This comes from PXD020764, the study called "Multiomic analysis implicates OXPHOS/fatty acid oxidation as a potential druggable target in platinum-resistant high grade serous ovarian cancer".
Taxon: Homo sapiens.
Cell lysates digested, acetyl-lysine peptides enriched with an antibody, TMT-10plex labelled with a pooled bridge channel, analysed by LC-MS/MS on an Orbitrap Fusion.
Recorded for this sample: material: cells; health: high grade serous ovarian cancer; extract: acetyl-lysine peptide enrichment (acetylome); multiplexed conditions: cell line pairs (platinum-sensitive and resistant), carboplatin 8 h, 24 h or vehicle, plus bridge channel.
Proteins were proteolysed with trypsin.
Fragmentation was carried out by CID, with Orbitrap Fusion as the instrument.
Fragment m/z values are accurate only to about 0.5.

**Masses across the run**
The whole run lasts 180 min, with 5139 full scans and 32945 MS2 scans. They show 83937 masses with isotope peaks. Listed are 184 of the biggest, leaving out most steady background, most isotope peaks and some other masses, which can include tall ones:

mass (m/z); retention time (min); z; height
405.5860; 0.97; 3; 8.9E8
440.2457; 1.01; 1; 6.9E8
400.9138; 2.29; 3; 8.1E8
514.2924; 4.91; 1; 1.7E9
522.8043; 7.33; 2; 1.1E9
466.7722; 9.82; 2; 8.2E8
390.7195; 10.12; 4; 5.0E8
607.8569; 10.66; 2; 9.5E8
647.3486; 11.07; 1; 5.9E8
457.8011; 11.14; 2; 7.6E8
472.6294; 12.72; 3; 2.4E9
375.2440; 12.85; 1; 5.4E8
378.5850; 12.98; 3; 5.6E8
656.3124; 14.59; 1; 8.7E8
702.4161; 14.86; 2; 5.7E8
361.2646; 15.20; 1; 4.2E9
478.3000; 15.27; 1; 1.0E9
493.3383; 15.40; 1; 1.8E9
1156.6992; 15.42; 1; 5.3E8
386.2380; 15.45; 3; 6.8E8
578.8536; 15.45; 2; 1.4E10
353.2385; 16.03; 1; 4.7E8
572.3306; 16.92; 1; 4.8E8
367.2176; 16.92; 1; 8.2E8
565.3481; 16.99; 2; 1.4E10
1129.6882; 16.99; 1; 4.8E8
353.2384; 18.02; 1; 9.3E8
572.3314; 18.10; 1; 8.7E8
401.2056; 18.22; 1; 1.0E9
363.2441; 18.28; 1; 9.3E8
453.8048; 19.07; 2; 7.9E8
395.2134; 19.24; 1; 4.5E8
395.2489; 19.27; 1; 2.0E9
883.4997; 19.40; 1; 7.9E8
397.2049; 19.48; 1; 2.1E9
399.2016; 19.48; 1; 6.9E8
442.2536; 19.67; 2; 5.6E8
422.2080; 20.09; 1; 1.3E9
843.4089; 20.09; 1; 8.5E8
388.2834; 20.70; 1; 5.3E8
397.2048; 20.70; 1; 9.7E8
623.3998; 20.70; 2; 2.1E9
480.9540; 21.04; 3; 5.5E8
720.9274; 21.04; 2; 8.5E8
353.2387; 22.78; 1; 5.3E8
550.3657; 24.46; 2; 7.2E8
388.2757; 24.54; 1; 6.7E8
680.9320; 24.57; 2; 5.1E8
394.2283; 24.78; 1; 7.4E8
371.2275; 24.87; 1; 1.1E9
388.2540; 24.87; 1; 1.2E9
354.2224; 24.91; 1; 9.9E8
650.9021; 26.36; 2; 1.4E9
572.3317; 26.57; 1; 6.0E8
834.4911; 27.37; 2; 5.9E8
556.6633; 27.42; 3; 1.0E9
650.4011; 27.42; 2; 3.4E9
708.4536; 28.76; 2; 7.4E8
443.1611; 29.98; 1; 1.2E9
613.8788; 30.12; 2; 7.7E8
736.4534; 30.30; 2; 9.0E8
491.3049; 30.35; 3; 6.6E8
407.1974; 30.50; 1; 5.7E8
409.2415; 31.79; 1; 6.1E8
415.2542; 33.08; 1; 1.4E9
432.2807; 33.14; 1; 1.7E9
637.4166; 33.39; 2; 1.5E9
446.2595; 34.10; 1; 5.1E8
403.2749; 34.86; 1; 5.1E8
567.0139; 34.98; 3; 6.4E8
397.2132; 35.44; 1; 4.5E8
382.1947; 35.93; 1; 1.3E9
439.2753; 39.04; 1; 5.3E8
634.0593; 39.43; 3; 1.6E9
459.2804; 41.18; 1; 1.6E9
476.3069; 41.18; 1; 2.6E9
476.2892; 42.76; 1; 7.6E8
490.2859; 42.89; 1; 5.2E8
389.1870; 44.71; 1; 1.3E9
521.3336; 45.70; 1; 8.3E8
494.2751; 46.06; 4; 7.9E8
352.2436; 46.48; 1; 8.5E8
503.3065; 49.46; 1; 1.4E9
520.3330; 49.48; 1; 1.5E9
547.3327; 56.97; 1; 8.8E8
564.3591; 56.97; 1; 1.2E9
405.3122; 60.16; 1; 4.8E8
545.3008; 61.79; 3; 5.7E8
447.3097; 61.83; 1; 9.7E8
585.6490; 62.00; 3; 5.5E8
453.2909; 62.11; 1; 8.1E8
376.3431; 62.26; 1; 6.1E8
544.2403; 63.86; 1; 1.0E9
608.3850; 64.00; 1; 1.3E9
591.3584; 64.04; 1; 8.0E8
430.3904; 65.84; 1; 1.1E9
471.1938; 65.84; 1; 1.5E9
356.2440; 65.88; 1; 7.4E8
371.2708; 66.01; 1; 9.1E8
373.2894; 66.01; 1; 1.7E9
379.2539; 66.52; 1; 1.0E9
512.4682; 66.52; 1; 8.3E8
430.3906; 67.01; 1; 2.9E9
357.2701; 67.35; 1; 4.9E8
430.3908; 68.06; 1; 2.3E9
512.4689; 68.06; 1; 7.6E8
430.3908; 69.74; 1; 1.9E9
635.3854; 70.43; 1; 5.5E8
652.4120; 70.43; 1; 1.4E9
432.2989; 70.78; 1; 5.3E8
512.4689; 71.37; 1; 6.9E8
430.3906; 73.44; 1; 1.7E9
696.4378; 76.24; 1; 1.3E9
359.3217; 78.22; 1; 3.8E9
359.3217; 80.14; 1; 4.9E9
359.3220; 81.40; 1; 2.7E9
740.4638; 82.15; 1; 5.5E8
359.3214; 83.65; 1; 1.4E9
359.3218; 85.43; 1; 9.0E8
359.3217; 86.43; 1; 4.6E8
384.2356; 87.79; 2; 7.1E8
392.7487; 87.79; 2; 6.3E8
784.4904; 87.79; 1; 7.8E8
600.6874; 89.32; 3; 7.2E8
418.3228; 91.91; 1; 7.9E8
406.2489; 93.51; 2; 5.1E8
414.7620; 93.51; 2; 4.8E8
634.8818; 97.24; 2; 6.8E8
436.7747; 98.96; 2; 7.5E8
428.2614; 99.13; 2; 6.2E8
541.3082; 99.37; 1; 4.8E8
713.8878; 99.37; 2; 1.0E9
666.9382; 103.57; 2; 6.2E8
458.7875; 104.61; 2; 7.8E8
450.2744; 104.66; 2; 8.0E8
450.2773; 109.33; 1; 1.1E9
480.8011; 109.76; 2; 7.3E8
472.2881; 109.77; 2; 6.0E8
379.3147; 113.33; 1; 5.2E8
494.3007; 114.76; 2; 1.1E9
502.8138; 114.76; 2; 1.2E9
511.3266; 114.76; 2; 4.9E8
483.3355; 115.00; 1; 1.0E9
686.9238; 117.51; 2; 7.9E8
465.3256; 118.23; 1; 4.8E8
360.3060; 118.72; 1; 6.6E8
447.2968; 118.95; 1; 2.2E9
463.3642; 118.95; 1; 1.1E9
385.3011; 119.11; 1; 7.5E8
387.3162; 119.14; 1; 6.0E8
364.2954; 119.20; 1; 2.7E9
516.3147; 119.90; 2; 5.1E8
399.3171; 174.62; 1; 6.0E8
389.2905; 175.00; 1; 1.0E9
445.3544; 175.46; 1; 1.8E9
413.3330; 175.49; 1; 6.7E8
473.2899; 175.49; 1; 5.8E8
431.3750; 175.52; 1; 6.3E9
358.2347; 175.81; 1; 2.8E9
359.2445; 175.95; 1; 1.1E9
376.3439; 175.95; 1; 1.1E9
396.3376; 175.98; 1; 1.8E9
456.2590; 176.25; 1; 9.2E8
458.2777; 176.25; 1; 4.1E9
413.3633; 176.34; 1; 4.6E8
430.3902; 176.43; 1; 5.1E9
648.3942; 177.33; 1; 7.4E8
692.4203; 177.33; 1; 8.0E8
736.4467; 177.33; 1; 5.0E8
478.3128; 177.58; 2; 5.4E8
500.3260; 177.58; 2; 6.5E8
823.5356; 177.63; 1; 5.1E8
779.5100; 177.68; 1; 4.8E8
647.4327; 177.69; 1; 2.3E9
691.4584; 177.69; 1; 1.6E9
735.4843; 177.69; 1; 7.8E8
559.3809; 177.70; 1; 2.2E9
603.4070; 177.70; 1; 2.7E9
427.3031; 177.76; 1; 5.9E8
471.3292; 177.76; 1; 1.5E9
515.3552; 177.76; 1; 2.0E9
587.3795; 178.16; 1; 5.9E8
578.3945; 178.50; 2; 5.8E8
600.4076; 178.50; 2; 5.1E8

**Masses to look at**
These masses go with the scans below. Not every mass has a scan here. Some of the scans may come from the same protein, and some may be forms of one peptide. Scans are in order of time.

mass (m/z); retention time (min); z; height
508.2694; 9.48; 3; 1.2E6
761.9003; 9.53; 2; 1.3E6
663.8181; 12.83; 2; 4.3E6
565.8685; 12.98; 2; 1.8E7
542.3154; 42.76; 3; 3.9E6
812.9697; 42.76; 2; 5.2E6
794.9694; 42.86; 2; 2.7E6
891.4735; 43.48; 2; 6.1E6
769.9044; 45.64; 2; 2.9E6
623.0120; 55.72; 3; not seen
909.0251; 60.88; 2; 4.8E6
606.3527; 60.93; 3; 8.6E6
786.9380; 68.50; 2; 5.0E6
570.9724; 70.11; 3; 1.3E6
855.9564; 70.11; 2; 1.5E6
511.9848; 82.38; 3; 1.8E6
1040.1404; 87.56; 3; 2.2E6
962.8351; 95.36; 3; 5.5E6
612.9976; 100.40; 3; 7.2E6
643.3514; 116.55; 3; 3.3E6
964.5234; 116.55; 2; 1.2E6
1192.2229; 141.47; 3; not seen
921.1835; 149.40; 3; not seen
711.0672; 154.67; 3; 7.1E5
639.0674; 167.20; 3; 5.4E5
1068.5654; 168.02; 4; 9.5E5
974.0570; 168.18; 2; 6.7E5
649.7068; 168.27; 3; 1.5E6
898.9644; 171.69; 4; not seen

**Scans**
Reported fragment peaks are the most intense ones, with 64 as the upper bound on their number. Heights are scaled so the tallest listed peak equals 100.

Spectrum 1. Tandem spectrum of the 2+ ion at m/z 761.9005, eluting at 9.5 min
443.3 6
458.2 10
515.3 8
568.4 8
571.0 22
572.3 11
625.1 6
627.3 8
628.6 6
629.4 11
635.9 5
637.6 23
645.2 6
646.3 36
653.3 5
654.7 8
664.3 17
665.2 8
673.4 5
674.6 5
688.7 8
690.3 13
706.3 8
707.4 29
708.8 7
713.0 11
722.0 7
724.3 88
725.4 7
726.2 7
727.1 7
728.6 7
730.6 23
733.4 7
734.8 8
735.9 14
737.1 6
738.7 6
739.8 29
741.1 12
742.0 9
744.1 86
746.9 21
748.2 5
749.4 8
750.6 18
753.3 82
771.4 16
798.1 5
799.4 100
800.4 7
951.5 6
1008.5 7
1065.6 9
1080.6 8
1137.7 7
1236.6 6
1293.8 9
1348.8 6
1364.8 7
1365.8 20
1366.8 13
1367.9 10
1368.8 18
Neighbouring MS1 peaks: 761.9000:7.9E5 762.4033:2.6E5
Top hit: (+229.16)-GGNGGGK(+42.01)PPSGPNR - high
Source protein: Cohesin subunit SA-2 (STAG2, Q8N3U4)
Peak labels: b7+ (799.4); y7+ (724.3); precursor-H2O++ (753.3); a7+ (771.4); b6+ (629.4); b5+ (572.3); b3+ (458.2); y11+ (1065.6); y6+ (627.3); y7-H2O+ (706.3); b4+ (515.3); b10+ (1080.6); y10+ (1008.5); b7+ isotope (800.4); y7+ isotope (725.4); y9+ (951.5); y13+ (1236.6); y4+ (443.3)

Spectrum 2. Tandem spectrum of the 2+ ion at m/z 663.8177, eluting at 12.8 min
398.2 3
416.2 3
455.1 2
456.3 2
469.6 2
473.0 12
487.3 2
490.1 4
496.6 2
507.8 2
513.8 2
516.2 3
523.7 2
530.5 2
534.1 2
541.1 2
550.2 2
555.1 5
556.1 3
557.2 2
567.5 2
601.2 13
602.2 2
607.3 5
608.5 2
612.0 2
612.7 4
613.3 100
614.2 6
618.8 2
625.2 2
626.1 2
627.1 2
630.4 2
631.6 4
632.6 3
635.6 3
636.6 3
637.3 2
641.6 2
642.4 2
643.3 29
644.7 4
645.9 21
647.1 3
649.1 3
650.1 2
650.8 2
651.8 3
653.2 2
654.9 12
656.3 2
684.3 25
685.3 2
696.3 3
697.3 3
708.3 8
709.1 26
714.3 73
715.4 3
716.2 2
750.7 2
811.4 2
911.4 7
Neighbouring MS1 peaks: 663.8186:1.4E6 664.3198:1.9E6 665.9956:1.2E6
Top hit: (+42.01)-ANSTGK(+42.01)APPDER - high
Source protein: AT-rich interactive domain-containing protein 2 (ARID2, Q68CP9)
Peak labels: y5+ (613.3); b7+ (714.3); b6+ (643.3); y6+ (684.3); b5+ (473.0); precursor-H2O++ (654.9); y8+ (911.4); y5+ isotope (614.2); b7-NH3+ (697.3); y4+ (516.2); b4+ (416.2); b7-H2O+ (696.3); b7+ isotope (715.4); b4-H2O+ (398.2); b5-H2O+ (455.1); y6+ isotope (685.3)

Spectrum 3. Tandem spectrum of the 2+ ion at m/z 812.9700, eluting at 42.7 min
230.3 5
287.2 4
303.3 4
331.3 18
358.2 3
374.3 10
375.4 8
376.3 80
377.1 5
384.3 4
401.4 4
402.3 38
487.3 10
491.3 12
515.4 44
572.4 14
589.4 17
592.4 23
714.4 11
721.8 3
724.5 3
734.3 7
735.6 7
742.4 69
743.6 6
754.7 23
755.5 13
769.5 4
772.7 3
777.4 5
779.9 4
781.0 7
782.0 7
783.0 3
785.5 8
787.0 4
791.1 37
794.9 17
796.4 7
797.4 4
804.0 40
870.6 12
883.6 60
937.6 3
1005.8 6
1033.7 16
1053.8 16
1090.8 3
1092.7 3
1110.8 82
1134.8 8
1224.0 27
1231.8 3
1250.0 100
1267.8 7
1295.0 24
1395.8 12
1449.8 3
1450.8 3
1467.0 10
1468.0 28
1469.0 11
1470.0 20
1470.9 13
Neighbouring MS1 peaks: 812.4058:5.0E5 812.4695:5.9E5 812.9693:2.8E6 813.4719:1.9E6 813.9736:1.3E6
Top hit: (+229.16)-TAIGK(+42.01)AGYTDK(+229.16) - high
Source protein: Alpha-enolase (ENO1, P06733)
Peak labels: b10+ (1250.0); y8+ (1110.8); y1+ (376.3); b5+ (742.4); y6+ (883.6); b3+ (515.4); precursor-H2O++ (804.0); b2+ (402.3); y9+ (1224.0); y10+ (1295.0); y3+ (592.4); b1+ (331.3); b8+ (1033.7); y7+ (1053.8); b4+ (572.4); y4+ (755.5); b7+ (870.6); y2+ (491.3); a3+ (487.3); a2+ (374.3); b9+ (1134.8); b6-NH3+ (796.4); a8+ (1005.8); b5+ isotope (743.6); y1+ isotope (377.1); b6-NH3+ isotope (797.4); a1+ (303.3); b2-H2O+ (384.3); y8-H2O+ (1092.7); y1-H2O+ (358.2); b10-H2O+ (1231.8); b5-H2O+ (724.5)

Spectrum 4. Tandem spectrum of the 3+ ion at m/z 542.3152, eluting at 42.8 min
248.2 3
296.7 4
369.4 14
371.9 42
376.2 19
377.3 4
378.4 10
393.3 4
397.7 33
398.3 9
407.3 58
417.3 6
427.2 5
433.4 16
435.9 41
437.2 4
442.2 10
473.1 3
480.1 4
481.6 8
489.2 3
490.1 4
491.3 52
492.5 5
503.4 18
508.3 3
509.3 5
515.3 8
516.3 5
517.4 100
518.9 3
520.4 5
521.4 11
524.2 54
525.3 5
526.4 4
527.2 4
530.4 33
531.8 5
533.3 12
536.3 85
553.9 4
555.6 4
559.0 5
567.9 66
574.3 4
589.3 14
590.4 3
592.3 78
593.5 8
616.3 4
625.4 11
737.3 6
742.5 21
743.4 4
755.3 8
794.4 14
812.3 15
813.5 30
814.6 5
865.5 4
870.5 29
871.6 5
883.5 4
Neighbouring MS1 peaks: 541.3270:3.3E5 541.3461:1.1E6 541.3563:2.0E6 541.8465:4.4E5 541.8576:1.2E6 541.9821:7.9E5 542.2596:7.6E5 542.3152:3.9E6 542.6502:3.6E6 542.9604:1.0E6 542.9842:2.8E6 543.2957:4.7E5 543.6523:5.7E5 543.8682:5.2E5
The same neutral mass as scan 3, in a different charge state and at about the same time. The peaks in common include scan 3's b3+, b5+, b7+, y1+, y2+, y3+, y4+ and y6+.
Top hit: (+229.16)-TAIGK(+42.01)AGYTDK(+229.16) - high
Source protein: Alpha-enolase (ENO1, P06733)
Peak labels: b8++ (517.4); precursor-H2O+++ (536.3); y3+ (592.3); b9++ (567.9); y2+ (491.3); b5++ (371.9); b7++ (435.9); b6+ (813.5); b7+ (870.5); b5+ (742.5); y1+ (376.2); y6-H2O++ (433.4); y5+ (812.3); y5-H2O+ (794.4); b10++ (625.4); y4++ (378.4); y6++ (442.2); y4+ (755.3); y3+ isotope (593.5); b3+ (515.3); b6+ isotope (814.6); y2+ isotope (492.5); b7+ isotope (871.6); y6-H2O+ (865.5); y6+ (883.5); y3-H2O+ (574.3); y1+ isotope (377.3); y3++ (296.7); b5+ isotope (743.4)

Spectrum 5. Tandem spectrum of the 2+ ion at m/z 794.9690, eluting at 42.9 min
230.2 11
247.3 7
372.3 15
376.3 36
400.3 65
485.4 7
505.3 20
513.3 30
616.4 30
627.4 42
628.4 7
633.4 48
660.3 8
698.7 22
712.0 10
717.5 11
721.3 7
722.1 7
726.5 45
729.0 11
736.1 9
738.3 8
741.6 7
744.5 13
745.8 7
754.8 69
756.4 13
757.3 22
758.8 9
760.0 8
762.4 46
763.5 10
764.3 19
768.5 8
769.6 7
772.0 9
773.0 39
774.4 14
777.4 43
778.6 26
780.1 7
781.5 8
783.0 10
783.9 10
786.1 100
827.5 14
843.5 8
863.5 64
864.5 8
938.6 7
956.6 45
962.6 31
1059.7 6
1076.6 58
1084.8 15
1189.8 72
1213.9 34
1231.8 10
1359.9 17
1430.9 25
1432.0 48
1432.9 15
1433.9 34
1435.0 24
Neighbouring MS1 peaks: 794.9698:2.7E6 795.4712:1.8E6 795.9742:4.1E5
Top hit: (+229.16)-K(+42.01)LNVTEQEK(+229.16) - high
Source protein: Alpha-enolase (ENO1, P06733)
Peak labels: precursor-H2O++ (786.1); y8+ (1189.8); b1+ (400.3); y5+ (863.5); y7+ (1076.6); y3+ (633.4); y4+ (762.4); b4+ (726.5); b6+ (956.6); b3+ (627.4); y1+ (376.3); y6+ (962.6); b2+ (513.3); y3-NH3+ (616.4); y2+ (505.3); a1+ (372.3); b5+ (827.5); y4-H2O+ (744.5); y4+ isotope (763.5); y5+ isotope (864.5); b6-H2O+ (938.6); a2+ (485.4); b3+ isotope (628.4); y7-NH3+ (1059.7)

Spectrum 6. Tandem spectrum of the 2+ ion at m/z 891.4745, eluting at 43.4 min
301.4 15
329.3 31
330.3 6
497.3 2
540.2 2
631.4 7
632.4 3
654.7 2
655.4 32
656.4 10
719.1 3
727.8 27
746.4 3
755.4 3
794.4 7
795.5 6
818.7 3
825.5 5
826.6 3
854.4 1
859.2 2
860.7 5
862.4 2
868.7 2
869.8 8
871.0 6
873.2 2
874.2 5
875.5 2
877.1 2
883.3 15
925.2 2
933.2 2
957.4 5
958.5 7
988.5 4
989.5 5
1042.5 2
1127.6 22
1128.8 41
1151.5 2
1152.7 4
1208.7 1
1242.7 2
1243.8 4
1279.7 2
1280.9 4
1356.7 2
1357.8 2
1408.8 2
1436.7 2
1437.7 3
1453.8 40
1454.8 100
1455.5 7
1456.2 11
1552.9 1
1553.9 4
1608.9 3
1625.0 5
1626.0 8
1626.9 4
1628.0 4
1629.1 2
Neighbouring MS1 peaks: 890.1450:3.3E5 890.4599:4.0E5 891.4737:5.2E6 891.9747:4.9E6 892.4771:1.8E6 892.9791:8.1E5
Top hit: (+229.16)-VPNDK(+42.01)YYGAQTVR - high
Source protein: Fumarate hydratase, mitochondrial (FH, P07954)
Peak labels: y12+ (1453.8); b4+ (655.4); b1+ (329.3); y12++ (727.8); y9+ (1127.6); precursor-NH3++ (883.3); a1+ (301.4); b4+ isotope (656.4); y6+ (631.4); y7+ (794.4); y8+ (957.4); b5+ (825.5); b6+ (988.5); y6+ isotope (632.4); b5+ isotope (826.6); y12-NH3+ (1436.7); y10+ (1242.7); b7+ (1151.5); b9+ (1279.7); b8+ (1208.7)

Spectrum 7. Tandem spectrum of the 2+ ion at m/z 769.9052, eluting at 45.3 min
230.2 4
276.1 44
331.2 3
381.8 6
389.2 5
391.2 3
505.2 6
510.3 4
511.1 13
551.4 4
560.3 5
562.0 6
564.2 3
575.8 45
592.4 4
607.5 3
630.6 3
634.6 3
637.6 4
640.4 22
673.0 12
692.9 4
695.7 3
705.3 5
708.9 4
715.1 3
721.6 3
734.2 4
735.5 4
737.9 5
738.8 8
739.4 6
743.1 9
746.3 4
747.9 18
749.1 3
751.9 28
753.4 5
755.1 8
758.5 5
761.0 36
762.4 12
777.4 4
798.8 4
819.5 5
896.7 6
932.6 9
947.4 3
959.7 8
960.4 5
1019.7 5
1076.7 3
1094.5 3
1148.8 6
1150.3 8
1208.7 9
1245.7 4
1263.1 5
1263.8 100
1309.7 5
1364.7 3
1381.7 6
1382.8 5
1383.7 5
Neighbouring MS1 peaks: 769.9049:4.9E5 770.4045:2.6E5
Top hit: (+229.16)-TNFK(+42.01)GLSEDTR - high
Source protein: PHD finger protein 6 (PHF6, Q8IWS0)
Peak labels: b9+ (1263.8); y2+ (276.1); precursor-H2O++ (761.0); b4+ (762.4); b6+ (932.6); y10+ (1208.7); b8+ (1148.8); b5+ (819.5); b7+ (1019.7); b3+ (592.4); b9-H2O+ (1245.7); y7+ (777.4); y8+ (947.4); y9+ (1094.5); y5+ (607.5); b1+ (331.2); b10+ (1364.7); y9-H2O+ (1076.7); y3+ (391.2)

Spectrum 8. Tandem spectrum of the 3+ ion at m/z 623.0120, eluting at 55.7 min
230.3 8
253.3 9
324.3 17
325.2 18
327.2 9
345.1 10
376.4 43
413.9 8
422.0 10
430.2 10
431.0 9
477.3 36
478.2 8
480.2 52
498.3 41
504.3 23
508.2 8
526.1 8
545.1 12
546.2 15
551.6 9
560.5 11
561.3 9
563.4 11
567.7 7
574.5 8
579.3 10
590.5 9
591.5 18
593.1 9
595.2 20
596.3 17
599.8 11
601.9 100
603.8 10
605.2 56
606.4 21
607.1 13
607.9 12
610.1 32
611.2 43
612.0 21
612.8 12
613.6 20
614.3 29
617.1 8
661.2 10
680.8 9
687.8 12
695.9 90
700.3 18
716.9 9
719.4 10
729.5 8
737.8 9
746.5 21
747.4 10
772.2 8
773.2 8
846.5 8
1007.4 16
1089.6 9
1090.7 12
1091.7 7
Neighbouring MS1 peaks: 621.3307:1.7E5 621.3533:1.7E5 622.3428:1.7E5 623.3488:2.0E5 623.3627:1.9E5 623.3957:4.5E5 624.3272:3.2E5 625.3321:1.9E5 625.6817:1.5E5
Top hit: (+229.16)-EAIAVFMEHSFK(+229.16) - low
Source protein: Guanylate-binding protein 4 (GBP4, Q96PP9), if the peptide is right
Peak labels: y10+++ (480.2); y1+ (376.4); y3+ (610.1); b4+ (614.3); y6++ (504.3); y6+ (1007.4); b2+ (430.2); y10++ (719.4); precursor-H2O+++ (617.1); y4-H2O+ (729.5)

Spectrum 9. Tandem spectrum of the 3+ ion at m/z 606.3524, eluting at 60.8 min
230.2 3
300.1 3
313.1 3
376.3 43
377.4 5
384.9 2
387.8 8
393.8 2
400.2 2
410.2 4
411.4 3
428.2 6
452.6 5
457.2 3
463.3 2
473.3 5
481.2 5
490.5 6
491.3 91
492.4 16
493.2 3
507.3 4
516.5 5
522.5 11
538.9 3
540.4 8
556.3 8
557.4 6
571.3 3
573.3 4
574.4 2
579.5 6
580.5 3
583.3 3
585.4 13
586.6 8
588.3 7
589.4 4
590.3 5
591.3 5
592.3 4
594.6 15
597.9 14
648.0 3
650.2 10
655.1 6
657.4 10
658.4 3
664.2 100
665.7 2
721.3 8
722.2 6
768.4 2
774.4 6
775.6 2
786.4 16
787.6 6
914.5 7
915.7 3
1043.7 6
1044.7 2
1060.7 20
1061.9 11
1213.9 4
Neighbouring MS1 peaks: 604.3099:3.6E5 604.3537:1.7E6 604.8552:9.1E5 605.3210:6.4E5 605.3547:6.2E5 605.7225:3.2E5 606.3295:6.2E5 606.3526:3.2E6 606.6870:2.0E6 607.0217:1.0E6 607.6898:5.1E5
Top hit: (+229.16)-LNVTEQEK(+42.01)IDK(+229.16) - high
Source protein: Alpha-enolase (ENO1, P06733)
Peak labels: b9++ (664.2); y2+ (491.3); y1+ (376.3); y2+ isotope (492.4); b5+ (786.4); b7++ (522.5); b4+ (657.4); b3+ (556.3); b6+ (914.5); b7+ (1043.7); b5+ isotope (787.6); y4+ (774.4); y2-H2O+ (473.3); y1+ isotope (377.4); y6++ (516.5); b8+ (1213.9); b4+ isotope (658.4); b6+ isotope (915.7); b2+ (457.2); b7+ isotope (1044.7); y4+ isotope (775.6); b5++ (393.8)

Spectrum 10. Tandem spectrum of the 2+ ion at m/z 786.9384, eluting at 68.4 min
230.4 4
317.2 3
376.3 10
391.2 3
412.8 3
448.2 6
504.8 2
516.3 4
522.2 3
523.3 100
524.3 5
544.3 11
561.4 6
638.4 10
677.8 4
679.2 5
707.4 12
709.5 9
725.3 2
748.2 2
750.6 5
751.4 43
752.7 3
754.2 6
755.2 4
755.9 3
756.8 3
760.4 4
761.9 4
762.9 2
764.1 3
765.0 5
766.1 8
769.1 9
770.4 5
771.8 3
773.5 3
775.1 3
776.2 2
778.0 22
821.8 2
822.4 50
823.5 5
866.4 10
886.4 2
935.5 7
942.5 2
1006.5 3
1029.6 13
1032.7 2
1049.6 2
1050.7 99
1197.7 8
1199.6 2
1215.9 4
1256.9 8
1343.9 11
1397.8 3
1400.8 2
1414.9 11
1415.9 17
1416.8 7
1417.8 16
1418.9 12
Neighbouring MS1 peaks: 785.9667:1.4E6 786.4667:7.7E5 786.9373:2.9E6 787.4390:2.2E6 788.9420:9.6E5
Top hit: (+229.16)-SGK(+42.01)YDLDFK(+229.16) - high
Source protein: Alpha-enolase (ENO1, P06733)
Peak labels: y2+ (523.3); b7+ (1050.7); b5+ (822.4); y4+ (751.4); precursor-H2O++ (778.0); y6+ (1029.6); b4+ (707.4); b3+ (544.3); y5+ (866.4); y3+ (638.4); y1+ (376.3); b8+ (1197.7); b6+ (935.5); y2+ isotope (524.3); b5+ isotope (823.5); a3+ (516.3); b1+ (317.2); y7+ (1199.6)

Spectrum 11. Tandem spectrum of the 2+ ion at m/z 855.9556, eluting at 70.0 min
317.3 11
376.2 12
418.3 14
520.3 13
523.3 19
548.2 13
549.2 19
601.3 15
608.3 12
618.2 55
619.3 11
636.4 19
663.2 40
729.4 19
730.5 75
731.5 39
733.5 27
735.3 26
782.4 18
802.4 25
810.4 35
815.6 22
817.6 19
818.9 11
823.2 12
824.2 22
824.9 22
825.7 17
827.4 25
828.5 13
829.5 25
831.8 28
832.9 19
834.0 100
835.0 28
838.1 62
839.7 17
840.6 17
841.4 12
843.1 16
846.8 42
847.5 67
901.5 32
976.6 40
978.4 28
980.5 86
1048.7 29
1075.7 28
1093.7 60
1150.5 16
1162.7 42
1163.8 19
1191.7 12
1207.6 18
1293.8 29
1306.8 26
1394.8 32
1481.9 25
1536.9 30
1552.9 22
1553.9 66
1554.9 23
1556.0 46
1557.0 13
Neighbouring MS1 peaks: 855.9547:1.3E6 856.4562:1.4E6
Top hit: (+229.16)-STMNFK(+42.01)IGGVTER - high
Source protein: Fumarate hydratase, mitochondrial (FH, P07954)
Peak labels: b6+ (980.5); b7+ (1093.7); y6+ (618.2); y10+ (1162.7); precursor-H2O++ (846.8); b4+ (663.2); y7+ (731.5); b5+ (810.4); y8+ (901.5); y12+ (1394.8); b12+ (1536.9); y11+ (1293.8); y9+ (1048.7); b7-H2O+ (1075.7); b10+ (1306.8); y10+ isotope (1163.8); b3+ (549.2); a5+ (782.4); b9+ (1207.6); b8+ (1150.5); y6-NH3+ (601.3); b2+ (418.3); b1+ (317.3); y6+ isotope (619.3)

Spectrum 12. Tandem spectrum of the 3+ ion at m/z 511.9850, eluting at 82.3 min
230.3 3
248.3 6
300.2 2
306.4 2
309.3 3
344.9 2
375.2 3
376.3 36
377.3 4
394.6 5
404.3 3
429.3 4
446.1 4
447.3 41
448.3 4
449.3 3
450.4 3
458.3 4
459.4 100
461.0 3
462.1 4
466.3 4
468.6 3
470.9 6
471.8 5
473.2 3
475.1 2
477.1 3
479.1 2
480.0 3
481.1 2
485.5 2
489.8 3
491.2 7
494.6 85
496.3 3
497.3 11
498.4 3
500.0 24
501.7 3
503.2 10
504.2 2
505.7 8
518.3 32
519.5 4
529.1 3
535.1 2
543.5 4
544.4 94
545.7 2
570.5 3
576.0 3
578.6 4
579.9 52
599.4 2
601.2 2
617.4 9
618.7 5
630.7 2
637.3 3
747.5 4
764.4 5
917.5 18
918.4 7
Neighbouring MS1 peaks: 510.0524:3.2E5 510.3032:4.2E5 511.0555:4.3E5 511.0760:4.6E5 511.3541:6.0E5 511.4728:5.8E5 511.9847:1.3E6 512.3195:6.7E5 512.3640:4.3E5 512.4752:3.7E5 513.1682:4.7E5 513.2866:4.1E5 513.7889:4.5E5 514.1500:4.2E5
Top hit: (+229.16)-IGFAEK(+42.01)VAAK(+229.16) - high
Source protein: Fumarate hydratase, mitochondrial (FH, P07954)
Peak labels: b6++ (459.4); b8++ (544.4); y7++ (494.6); b9++ (579.9); y2+ (447.3); y1+ (376.3); y3+ (518.3); b7-H2O++ (500.0); b6+ (917.5); y4+ (617.4); b6+ isotope (918.4); y2+ isotope (448.3); y2-H2O+ (429.3); b5+ (747.5); y1+ isotope (377.3); y3+ isotope (519.5); y4-H2O+ (599.4)

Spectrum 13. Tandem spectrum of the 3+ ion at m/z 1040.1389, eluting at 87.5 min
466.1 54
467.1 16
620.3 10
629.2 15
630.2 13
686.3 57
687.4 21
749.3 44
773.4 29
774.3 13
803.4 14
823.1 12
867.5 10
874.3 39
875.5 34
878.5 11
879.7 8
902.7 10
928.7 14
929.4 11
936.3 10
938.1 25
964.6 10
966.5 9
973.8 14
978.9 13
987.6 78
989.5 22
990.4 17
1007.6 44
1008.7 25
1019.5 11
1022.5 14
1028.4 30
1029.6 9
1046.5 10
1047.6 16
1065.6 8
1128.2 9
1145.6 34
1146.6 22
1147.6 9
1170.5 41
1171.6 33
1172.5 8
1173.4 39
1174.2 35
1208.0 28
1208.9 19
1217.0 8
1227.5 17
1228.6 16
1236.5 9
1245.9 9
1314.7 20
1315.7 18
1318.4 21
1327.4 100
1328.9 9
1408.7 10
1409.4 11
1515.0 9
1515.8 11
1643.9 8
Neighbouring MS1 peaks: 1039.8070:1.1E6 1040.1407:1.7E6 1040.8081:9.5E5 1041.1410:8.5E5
Top hit: (+229.16)-QVYEEEYGSSLEDDVVGDTSGYYQR isolated at M+1 - very low; (+229.16)-Q(+0.98)VYEEEYGSSLEDDVVGDTSGYYQR - very low
Source protein: Annexin A5 (ANXA5, P08758), if the peptide is right
Peak labels for the leading candidate: y5+ (686.3); y3+ (466.1); b6+ (1007.6); b4+ (749.3); b7+ (1170.5); b19++ (1173.4); y7+ (874.3); y10+ (1145.6); b7+ isotope (1171.6); y6+ (773.4); b6+ isotope (1008.7); y10+ isotope (1146.6); y8+ (989.5); y5+ isotope (687.4); b9+ (1314.7); b9+ isotope (1315.7); b8+ (1227.5); y8+ isotope (990.4); b8+ isotope (1228.6); y3+ isotope (467.1); y4+ (629.2); b14-H2O++ (928.7); y6+ isotope (774.3); b5+ (878.5); y16++ (902.7); y9+ (1046.5); b3+ (620.3); b20++ (1217.0); b12+ (1643.9)

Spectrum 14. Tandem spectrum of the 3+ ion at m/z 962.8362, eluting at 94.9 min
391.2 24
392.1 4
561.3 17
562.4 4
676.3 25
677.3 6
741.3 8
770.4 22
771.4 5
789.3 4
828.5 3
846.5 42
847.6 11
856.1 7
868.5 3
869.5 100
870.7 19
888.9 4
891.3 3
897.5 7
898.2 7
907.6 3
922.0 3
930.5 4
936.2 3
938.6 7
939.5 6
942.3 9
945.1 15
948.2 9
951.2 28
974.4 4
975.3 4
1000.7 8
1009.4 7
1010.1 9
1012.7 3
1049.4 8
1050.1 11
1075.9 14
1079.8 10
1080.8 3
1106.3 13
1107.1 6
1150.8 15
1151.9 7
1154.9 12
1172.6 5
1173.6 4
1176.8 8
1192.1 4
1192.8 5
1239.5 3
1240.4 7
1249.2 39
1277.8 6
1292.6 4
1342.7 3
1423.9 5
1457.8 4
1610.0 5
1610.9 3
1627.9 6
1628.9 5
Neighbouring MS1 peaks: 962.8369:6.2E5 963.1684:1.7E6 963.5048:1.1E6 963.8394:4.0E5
Top hit: (+229.16)-VDK(+42.01)GVVPLAGTDGETTTQGLDGLSER - high
Source protein: Fructose-bisphosphate aldolase C (ALDOC, P09972)
Peak labels: b6+ (869.5); y8+ (846.5); y6+ (676.3); y3+ (391.2); b5+ (770.4); b6+ isotope (870.7); y5+ (561.3); b9+ (1150.8); b20++ (1106.3); y8+ isotope (847.6); b8+ (1079.8); b17-H2O++ (948.2); b19++ (1049.4); y11+ (1176.8); b15++ (856.1); b9+ isotope (1151.9); a7+ (938.6); y12+ (1277.8); y6+ isotope (677.3); b14+ (1610.0); b12+ (1423.9); y9+ (974.4); y5+ isotope (562.4); y7+ (789.3); y3+ isotope (392.1); b22++ (1192.1); y9+ isotope (975.3); b14+ isotope (1610.9); y8-H2O+ (828.5); b8+ isotope (1080.8)

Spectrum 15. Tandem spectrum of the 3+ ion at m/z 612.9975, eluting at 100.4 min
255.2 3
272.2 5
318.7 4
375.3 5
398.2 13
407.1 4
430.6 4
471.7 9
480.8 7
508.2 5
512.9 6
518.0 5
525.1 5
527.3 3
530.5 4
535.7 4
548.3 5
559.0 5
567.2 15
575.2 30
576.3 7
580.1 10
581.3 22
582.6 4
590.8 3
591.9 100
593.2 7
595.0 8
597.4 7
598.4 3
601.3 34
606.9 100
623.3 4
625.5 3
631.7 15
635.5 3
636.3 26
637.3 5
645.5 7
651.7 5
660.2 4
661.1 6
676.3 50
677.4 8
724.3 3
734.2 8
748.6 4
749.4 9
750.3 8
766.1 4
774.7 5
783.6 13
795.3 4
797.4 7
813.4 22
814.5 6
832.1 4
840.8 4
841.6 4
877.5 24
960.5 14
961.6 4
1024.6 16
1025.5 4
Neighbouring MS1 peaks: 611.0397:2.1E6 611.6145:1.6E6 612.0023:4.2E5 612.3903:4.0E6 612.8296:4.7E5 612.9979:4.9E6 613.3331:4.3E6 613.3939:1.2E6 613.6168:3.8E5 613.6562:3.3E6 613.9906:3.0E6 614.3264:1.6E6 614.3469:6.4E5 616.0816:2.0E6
Top hit: (+229.16)-MFQIQFHTGFVPR - high
Source protein: Cyclin-G-associated kinase (GAK, O14976)
Peak labels: precursor-H2O+++ (606.9); y6+ (676.3); y10++ (601.3); y5+ (575.2); b3+ (636.3); b5+ (877.5); y7+ (813.4); b7++ (581.3); b6+ (1024.6); b8++ (631.7); y8+ (960.5); b11++ (783.6); y7-H2O++ (398.2); b4+ (749.4); y8-H2O++ (471.7); y6+ isotope (677.4); y8++ (480.8); y5+ isotope (576.3); y7+ isotope (814.5); b3+ isotope (637.3); y2+ (272.2); b2+ (508.2); y8+ isotope (961.6); b12++ (832.1); b6+ isotope (1025.5)

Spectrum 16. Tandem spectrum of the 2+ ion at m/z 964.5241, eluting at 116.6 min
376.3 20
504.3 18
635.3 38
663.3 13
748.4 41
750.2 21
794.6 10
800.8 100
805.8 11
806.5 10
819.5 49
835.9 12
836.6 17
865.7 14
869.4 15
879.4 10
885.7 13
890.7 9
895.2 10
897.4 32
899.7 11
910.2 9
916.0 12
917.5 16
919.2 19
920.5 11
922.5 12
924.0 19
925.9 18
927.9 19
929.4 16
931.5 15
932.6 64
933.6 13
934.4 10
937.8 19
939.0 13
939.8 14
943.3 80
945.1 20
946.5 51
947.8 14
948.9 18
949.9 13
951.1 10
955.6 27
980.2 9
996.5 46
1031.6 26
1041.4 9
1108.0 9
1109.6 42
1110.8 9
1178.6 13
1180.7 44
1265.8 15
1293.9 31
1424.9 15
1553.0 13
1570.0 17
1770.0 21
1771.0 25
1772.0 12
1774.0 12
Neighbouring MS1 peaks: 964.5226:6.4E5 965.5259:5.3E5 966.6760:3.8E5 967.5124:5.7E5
Top hit: (+229.16)-ESGC(+57.02)SFVLALMQK(+229.16) - high
Source protein: Calpain-1 catalytic subunit (CAPN1, P07384)
Peak labels: y6+ (932.6); y5+ (819.5); b7+ (996.5); b9+ (1180.7); b8+ (1109.6); y4+ (748.4); y3+ (635.3); b6+ (897.4); precursor-H2O++ (955.6); y7+ (1031.6); y1+ (376.3); y2+ (504.3); y9+ (1265.8); a6+ (869.4); y6+ isotope (933.6); b4+ (663.3); y8+ (1178.6); b6-H2O+ (879.4); b8+ isotope (1110.8)

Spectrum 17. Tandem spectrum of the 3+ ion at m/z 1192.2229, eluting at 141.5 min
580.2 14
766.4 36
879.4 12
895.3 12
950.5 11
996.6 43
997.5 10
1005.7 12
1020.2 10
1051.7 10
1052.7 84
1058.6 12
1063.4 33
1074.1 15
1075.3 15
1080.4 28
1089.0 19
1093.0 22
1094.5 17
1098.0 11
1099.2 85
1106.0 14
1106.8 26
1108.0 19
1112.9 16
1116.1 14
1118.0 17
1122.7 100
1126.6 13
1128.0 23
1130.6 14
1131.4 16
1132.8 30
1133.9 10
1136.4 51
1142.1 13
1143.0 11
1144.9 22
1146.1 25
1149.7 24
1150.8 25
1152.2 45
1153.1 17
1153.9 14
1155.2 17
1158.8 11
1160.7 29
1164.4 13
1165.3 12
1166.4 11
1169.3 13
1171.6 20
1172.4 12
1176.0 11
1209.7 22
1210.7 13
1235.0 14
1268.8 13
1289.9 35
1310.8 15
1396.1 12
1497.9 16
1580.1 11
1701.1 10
Top hit: (+229.16)-VNGSYEALSGGSTSEGFEDFTGGVTEWYELR isolated at M+1 - fairly high
Source protein: Calpain-1 catalytic subunit (CAPN1, P07384)
Peak labels: a9+ (1122.7); y18-H2O++ (1052.7); y7+ (996.6); y5+ (766.4); b24++ (1289.9); b8+ (1063.4); b20++ (1132.8); b9+ (1150.8); y10+ (1209.7); b27++ (1497.9); y11+ (1310.8); y4+ (580.2); y10+ isotope (1210.7); b6+ (879.4); y6+ (895.3); b7+ (950.5); y7+ isotope (997.5)

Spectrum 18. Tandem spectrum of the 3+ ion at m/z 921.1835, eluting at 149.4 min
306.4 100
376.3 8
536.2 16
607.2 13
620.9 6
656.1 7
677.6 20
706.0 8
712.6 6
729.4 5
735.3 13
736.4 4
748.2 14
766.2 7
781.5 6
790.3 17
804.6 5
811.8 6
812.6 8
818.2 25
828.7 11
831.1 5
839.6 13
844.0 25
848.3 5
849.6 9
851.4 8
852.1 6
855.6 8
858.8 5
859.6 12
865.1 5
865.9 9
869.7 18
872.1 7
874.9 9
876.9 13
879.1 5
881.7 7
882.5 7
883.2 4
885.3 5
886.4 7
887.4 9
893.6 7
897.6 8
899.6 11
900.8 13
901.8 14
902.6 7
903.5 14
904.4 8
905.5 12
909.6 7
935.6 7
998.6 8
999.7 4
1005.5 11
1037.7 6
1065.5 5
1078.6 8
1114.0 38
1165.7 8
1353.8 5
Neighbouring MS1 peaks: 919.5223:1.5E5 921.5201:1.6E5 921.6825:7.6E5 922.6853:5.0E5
Top hit: (+229.16)-C(+57.02)LLLK(+42.01)VNQIGSVTESLQAC(+57.02)K(+229.16) - medium; (+229.16)-C(+57.02)LLLK(+42.01)VNQIGSVTESIQAC(+57.02)K(+229.16) - very low
Source protein: Alpha-enolase (ENO1, P06733) (or a close relative)
Peak labels for the leading candidate: b18++ (1114.0); b9++ (677.6); y2+ (536.2); y3+ (607.2); y4+ (735.3); b14-NH3++ or b14-H2O++ (905.5); b5+ (899.6); b16-NH3++ or b16-H2O++ (1005.5); b13++ (849.6); b10++ (706.0); b17++ (1078.6); b6+ (998.6); y1+ (376.3); y8+ (1165.7); y6+ (935.6); b8++ (620.9); b4+ (729.4); b9+ (1353.8); y5+ (848.3); y4+ isotope (736.4); b6+ isotope (999.7)

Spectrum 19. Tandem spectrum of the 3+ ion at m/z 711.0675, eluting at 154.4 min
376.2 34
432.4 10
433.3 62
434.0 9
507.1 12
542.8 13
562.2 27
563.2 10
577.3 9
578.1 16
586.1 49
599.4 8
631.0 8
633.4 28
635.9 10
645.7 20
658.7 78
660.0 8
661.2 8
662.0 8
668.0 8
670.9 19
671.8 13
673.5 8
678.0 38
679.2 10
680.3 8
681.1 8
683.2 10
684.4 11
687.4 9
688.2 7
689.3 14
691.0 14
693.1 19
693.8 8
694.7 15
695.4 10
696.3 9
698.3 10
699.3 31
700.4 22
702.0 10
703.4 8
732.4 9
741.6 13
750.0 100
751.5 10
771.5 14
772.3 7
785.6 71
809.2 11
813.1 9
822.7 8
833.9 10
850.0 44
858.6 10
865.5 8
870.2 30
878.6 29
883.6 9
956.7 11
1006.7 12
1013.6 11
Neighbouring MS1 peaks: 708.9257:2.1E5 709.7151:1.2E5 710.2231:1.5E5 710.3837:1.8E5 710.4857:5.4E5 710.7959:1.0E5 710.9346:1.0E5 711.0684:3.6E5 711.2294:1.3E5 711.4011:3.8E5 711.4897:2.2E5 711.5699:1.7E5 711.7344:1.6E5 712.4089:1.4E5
Top hit: (+229.16)-IANAIMK(+42.01)AADEVAEGK(+229.16) - high
Source protein: Fumarate hydratase, mitochondrial (FH, P07954)
Peak labels: b12++ (750.0); b13++ (785.6); y2+ (433.3); b14++ (850.0); y1+ (376.2); b15++ (878.6); y4+ (633.4); y3+ (562.2); b8++ (542.8); b7+ (1013.6); y3+ isotope (563.2); b10++ or y10-H2O++ (635.9); b5-NH3+ (695.4); y5+ (732.4); b4+ (599.4)

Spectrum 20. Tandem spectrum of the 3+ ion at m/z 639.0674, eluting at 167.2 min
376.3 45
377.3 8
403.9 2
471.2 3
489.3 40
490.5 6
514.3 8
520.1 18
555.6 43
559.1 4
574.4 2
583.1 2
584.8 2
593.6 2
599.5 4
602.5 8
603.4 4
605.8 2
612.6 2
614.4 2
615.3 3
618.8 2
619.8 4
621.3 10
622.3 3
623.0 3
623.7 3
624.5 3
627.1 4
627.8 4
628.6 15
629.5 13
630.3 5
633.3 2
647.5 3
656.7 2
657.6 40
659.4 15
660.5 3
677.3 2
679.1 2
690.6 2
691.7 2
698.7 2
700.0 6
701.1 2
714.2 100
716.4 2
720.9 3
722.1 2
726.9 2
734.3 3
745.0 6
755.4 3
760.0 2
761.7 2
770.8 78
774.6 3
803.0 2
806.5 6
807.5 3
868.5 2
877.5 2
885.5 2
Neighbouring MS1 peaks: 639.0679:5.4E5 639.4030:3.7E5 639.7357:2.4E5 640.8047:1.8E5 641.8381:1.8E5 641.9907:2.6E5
Top hit: (+229.16)-MPTPVIK(+42.01)AFGILK(+229.16) - high
Source protein: Fumarate hydratase, mitochondrial (FH, P07954)
Peak labels: b11++ (714.2); b12++ (770.8); y1+ (376.3); b8++ (555.6); b10++ (657.6); y2+ (489.3); b7++ (520.1); y4+ (659.4); b9++ (628.6); y3+ (602.5); y1+ isotope (377.3); y5+ (806.5); y2+ isotope (490.5); y3+ isotope (603.4); b5+ (755.4); y4+ isotope (660.5); y5+ isotope (807.5); b6+ (868.5); y6+ (877.5)

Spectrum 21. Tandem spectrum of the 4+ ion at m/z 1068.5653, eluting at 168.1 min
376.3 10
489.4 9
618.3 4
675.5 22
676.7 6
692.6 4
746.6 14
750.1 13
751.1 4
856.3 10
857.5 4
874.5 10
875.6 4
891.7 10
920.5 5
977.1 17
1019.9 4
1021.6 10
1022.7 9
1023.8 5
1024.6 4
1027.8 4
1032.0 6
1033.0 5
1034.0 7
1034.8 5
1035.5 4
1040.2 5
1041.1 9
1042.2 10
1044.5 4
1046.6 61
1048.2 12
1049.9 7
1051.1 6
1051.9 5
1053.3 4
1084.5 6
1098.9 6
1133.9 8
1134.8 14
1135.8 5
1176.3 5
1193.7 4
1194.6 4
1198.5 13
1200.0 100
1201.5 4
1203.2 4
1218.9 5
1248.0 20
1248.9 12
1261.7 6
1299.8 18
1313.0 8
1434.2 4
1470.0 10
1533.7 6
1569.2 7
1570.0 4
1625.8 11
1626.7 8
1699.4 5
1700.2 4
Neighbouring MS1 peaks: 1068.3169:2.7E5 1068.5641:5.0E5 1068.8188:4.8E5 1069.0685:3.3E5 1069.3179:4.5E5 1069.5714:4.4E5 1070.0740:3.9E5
Top hit: (+229.16)-M(+15.99)LVVLLQAN(+0.98)RDPDAGIDEAQVEQDAQALFQAGELK(+229.16) - low; (+229.16)-M(+15.99)LVVLLQ(+0.98)ANRDPDAGIDEAQVEQDAQALFQAGELK(+229.16) - very low; (+229.16)-M(+15.99)LVVLLQANRDPDAGIDEAQ(+0.98)VEQDAQALFQAGELK(+229.16) - very low
Source protein: Annexin A5 (ANXA5, P08758)
Peak labels for the leading candidate: b31+++ (1200.0); b27+++ (1046.6); y4+ (675.5); b21++ (1248.0); b16++ (977.1); y5+ (746.6); b19++ or y8+ (1134.8); b20++ (1198.5); b28++ (1625.8); b25++ (1470.0); y6+ (874.5); y1+ (376.3); b13++ (856.3); y7+ (1021.6); y2+ (489.4); b22++ (1313.0); b26++ (1533.7); b15++ (920.5); b29++ (1699.4); y6+ isotope (875.6); y3+ (618.3); b24++ (1434.2)

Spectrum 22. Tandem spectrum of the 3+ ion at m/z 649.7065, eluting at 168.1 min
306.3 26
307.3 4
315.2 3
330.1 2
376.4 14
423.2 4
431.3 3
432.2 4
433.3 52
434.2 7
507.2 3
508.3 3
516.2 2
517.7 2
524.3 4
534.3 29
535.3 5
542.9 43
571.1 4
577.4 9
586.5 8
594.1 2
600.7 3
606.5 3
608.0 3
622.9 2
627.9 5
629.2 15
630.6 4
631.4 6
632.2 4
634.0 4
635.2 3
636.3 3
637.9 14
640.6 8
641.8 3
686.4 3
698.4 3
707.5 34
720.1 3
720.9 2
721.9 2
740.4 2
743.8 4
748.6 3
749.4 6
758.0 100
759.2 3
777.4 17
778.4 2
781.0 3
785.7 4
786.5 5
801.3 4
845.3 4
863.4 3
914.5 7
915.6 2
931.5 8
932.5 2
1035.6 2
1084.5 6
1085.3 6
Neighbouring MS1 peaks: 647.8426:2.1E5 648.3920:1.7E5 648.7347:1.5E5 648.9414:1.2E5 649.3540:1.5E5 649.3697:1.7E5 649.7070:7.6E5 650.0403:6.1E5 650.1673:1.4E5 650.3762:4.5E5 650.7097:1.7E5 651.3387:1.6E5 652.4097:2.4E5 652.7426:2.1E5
Top hit: (+229.16)-DLLDDLK(+42.01)SELTGK(+229.16) - high
Source protein: Annexin A5 (ANXA5, P08758)
Peak labels: b11++ (758.0); y2+ (433.3); b7++ (542.9); b10++ (707.5); y3+ (534.3); b12-H2O++ (777.4); y4-H2O+ (629.2); y1+ (376.4); b8-H2O++ (577.4); b8++ (586.5); y2+ isotope (434.2); b6+ (914.5); b7+ (1084.5); y9++ (631.4); y3+ isotope (535.3); b5+ (801.3); y6++ (432.2); b4+ (686.4); y6+ (863.4); b6+ isotope (915.6)

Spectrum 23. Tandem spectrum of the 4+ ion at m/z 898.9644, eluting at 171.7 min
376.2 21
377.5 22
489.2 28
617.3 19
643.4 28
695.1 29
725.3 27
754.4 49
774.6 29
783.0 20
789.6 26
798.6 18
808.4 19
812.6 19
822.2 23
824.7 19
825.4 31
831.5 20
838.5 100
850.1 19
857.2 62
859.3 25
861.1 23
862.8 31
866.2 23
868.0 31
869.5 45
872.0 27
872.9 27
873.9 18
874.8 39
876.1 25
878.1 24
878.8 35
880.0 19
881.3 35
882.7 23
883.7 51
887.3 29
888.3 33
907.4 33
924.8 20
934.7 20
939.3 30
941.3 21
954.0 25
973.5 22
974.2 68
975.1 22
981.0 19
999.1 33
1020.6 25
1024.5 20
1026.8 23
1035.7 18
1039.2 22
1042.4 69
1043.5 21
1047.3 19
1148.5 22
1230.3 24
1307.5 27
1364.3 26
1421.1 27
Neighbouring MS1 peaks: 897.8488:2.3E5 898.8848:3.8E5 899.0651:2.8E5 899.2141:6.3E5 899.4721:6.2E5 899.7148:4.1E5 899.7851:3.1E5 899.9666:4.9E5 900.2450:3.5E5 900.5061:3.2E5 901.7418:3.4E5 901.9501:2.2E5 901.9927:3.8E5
Top hit: (+229.16)-VNINMNGYYIVHYADDDWEALIHQLK(+229.16) - high
Source protein: Leucyl-cystinyl aminopeptidase (LNPEP, Q9UIQ6)
Peak labels: y15++ (1042.4); y4+ (754.4); y19+++ (874.8); b15++ (999.1); y15+++ (695.1); y2+ (489.2); b20++ (1307.5); y14++ (973.5); y17++ (1148.5); y1+ (376.2); y3+ (617.3); b12++ (824.7); b24+++ (1035.7)

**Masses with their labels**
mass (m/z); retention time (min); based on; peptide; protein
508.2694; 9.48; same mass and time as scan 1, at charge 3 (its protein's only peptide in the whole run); (+229.16)-GGNGGGK(+42.01)PPSGPNR; STAG2 (rests on one peptide)
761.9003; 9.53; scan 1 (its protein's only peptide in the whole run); (+229.16)-GGNGGGK(+42.01)PPSGPNR; STAG2 (rests on one peptide)
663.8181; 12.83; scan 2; (+42.01)-ANSTGK(+42.01)APPDER; ARID2
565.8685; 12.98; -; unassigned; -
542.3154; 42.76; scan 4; (+229.16)-TAIGK(+42.01)AGYTDK(+229.16); ENO1
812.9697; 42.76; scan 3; (+229.16)-TAIGK(+42.01)AGYTDK(+229.16); ENO1
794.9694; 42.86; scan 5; (+229.16)-K(+42.01)LNVTEQEK(+229.16); ENO1
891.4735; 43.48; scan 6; (+229.16)-VPNDK(+42.01)YYGAQTVR; FH
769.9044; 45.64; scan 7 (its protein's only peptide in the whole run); (+229.16)-TNFK(+42.01)GLSEDTR; PHF6 (rests on one peptide)
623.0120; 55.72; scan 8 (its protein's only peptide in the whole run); (+229.16)-EAIAVFMEHSFK(+229.16) (only a guess); GBP4, if the peptide is right (rests on one peptide)
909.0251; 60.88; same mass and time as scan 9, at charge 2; (+229.16)-LNVTEQEK(+42.01)IDK(+229.16); ENO1
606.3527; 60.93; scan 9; (+229.16)-LNVTEQEK(+42.01)IDK(+229.16); ENO1
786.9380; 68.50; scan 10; (+229.16)-SGK(+42.01)YDLDFK(+229.16); ENO1
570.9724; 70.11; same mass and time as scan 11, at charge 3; (+229.16)-STMNFK(+42.01)IGGVTER; FH
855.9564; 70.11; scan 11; (+229.16)-STMNFK(+42.01)IGGVTER; FH
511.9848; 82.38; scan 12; (+229.16)-IGFAEK(+42.01)VAAK(+229.16); FH
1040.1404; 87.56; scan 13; (+229.16)-QVYEEEYGSSLEDDVVGDTSGYYQR isolated at M+1 (only a guess); ANXA5, if the peptide is right
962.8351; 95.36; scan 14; (+229.16)-VDK(+42.01)GVVPLAGTDGETTTQGLDGLSER; ALDOC
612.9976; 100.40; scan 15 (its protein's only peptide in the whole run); (+229.16)-MFQIQFHTGFVPR; GAK (rests on one peptide)
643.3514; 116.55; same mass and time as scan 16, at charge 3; (+229.16)-ESGC(+57.02)SFVLALMQK(+229.16); CAPN1
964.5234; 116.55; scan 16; (+229.16)-ESGC(+57.02)SFVLALMQK(+229.16); CAPN1
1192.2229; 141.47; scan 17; (+229.16)-VNGSYEALSGGSTSEGFEDFTGGVTEWYELR isolated at M+1; CAPN1
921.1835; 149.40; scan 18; (+229.16)-C(+57.02)LLLK(+42.01)VNQIGSVTESLQAC(+57.02)K(+229.16) (I or L uncertain); ENO1 (or a close relative)
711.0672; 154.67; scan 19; (+229.16)-IANAIMK(+42.01)AADEVAEGK(+229.16); FH
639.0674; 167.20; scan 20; (+229.16)-MPTPVIK(+42.01)AFGILK(+229.16); FH
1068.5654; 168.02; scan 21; (+229.16)-M(+15.99)LVVLLQAN(+0.98)RDPDAGIDEAQVEQDAQALFQAGELK(+229.16) (site uncertain); ANXA5
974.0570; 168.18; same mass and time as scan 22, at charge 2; (+229.16)-DLLDDLK(+42.01)SELTGK(+229.16); ANXA5
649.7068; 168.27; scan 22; (+229.16)-DLLDDLK(+42.01)SELTGK(+229.16); ANXA5
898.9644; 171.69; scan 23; (+229.16)-VNINMNGYYIVHYADDDWEALIHQLK(+229.16); LNPEP

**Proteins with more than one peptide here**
- Scans 3, 4, 5, 9, 10 and 18: 5 peptides of Alpha-enolase (ENO1, P06733). These scans cover residues 81-92, 229-239, 254-262 and 339-358 of its 434 residues. 1 of the peptides could also come from a close relative.
- Scans 6, 11, 12, 19 and 20: 5 peptides of Fumarate hydratase, mitochondrial (FH, P07954). These scans cover residues 62-100, 116-131 and 287-296 of its 510 residues.
- Scans 16 and 17: 2 peptides of Calpain-1 catalytic subunit (CAPN1, P07384). These scans cover residues 198-228 and 414-426 of its 714 residues.
- Scans 21 and 22: 2 peptides of Annexin A5 (ANXA5, P08758). These scans cover residues 64-76 and 152-186 of its 320 residues. Scan 13 may belong here too.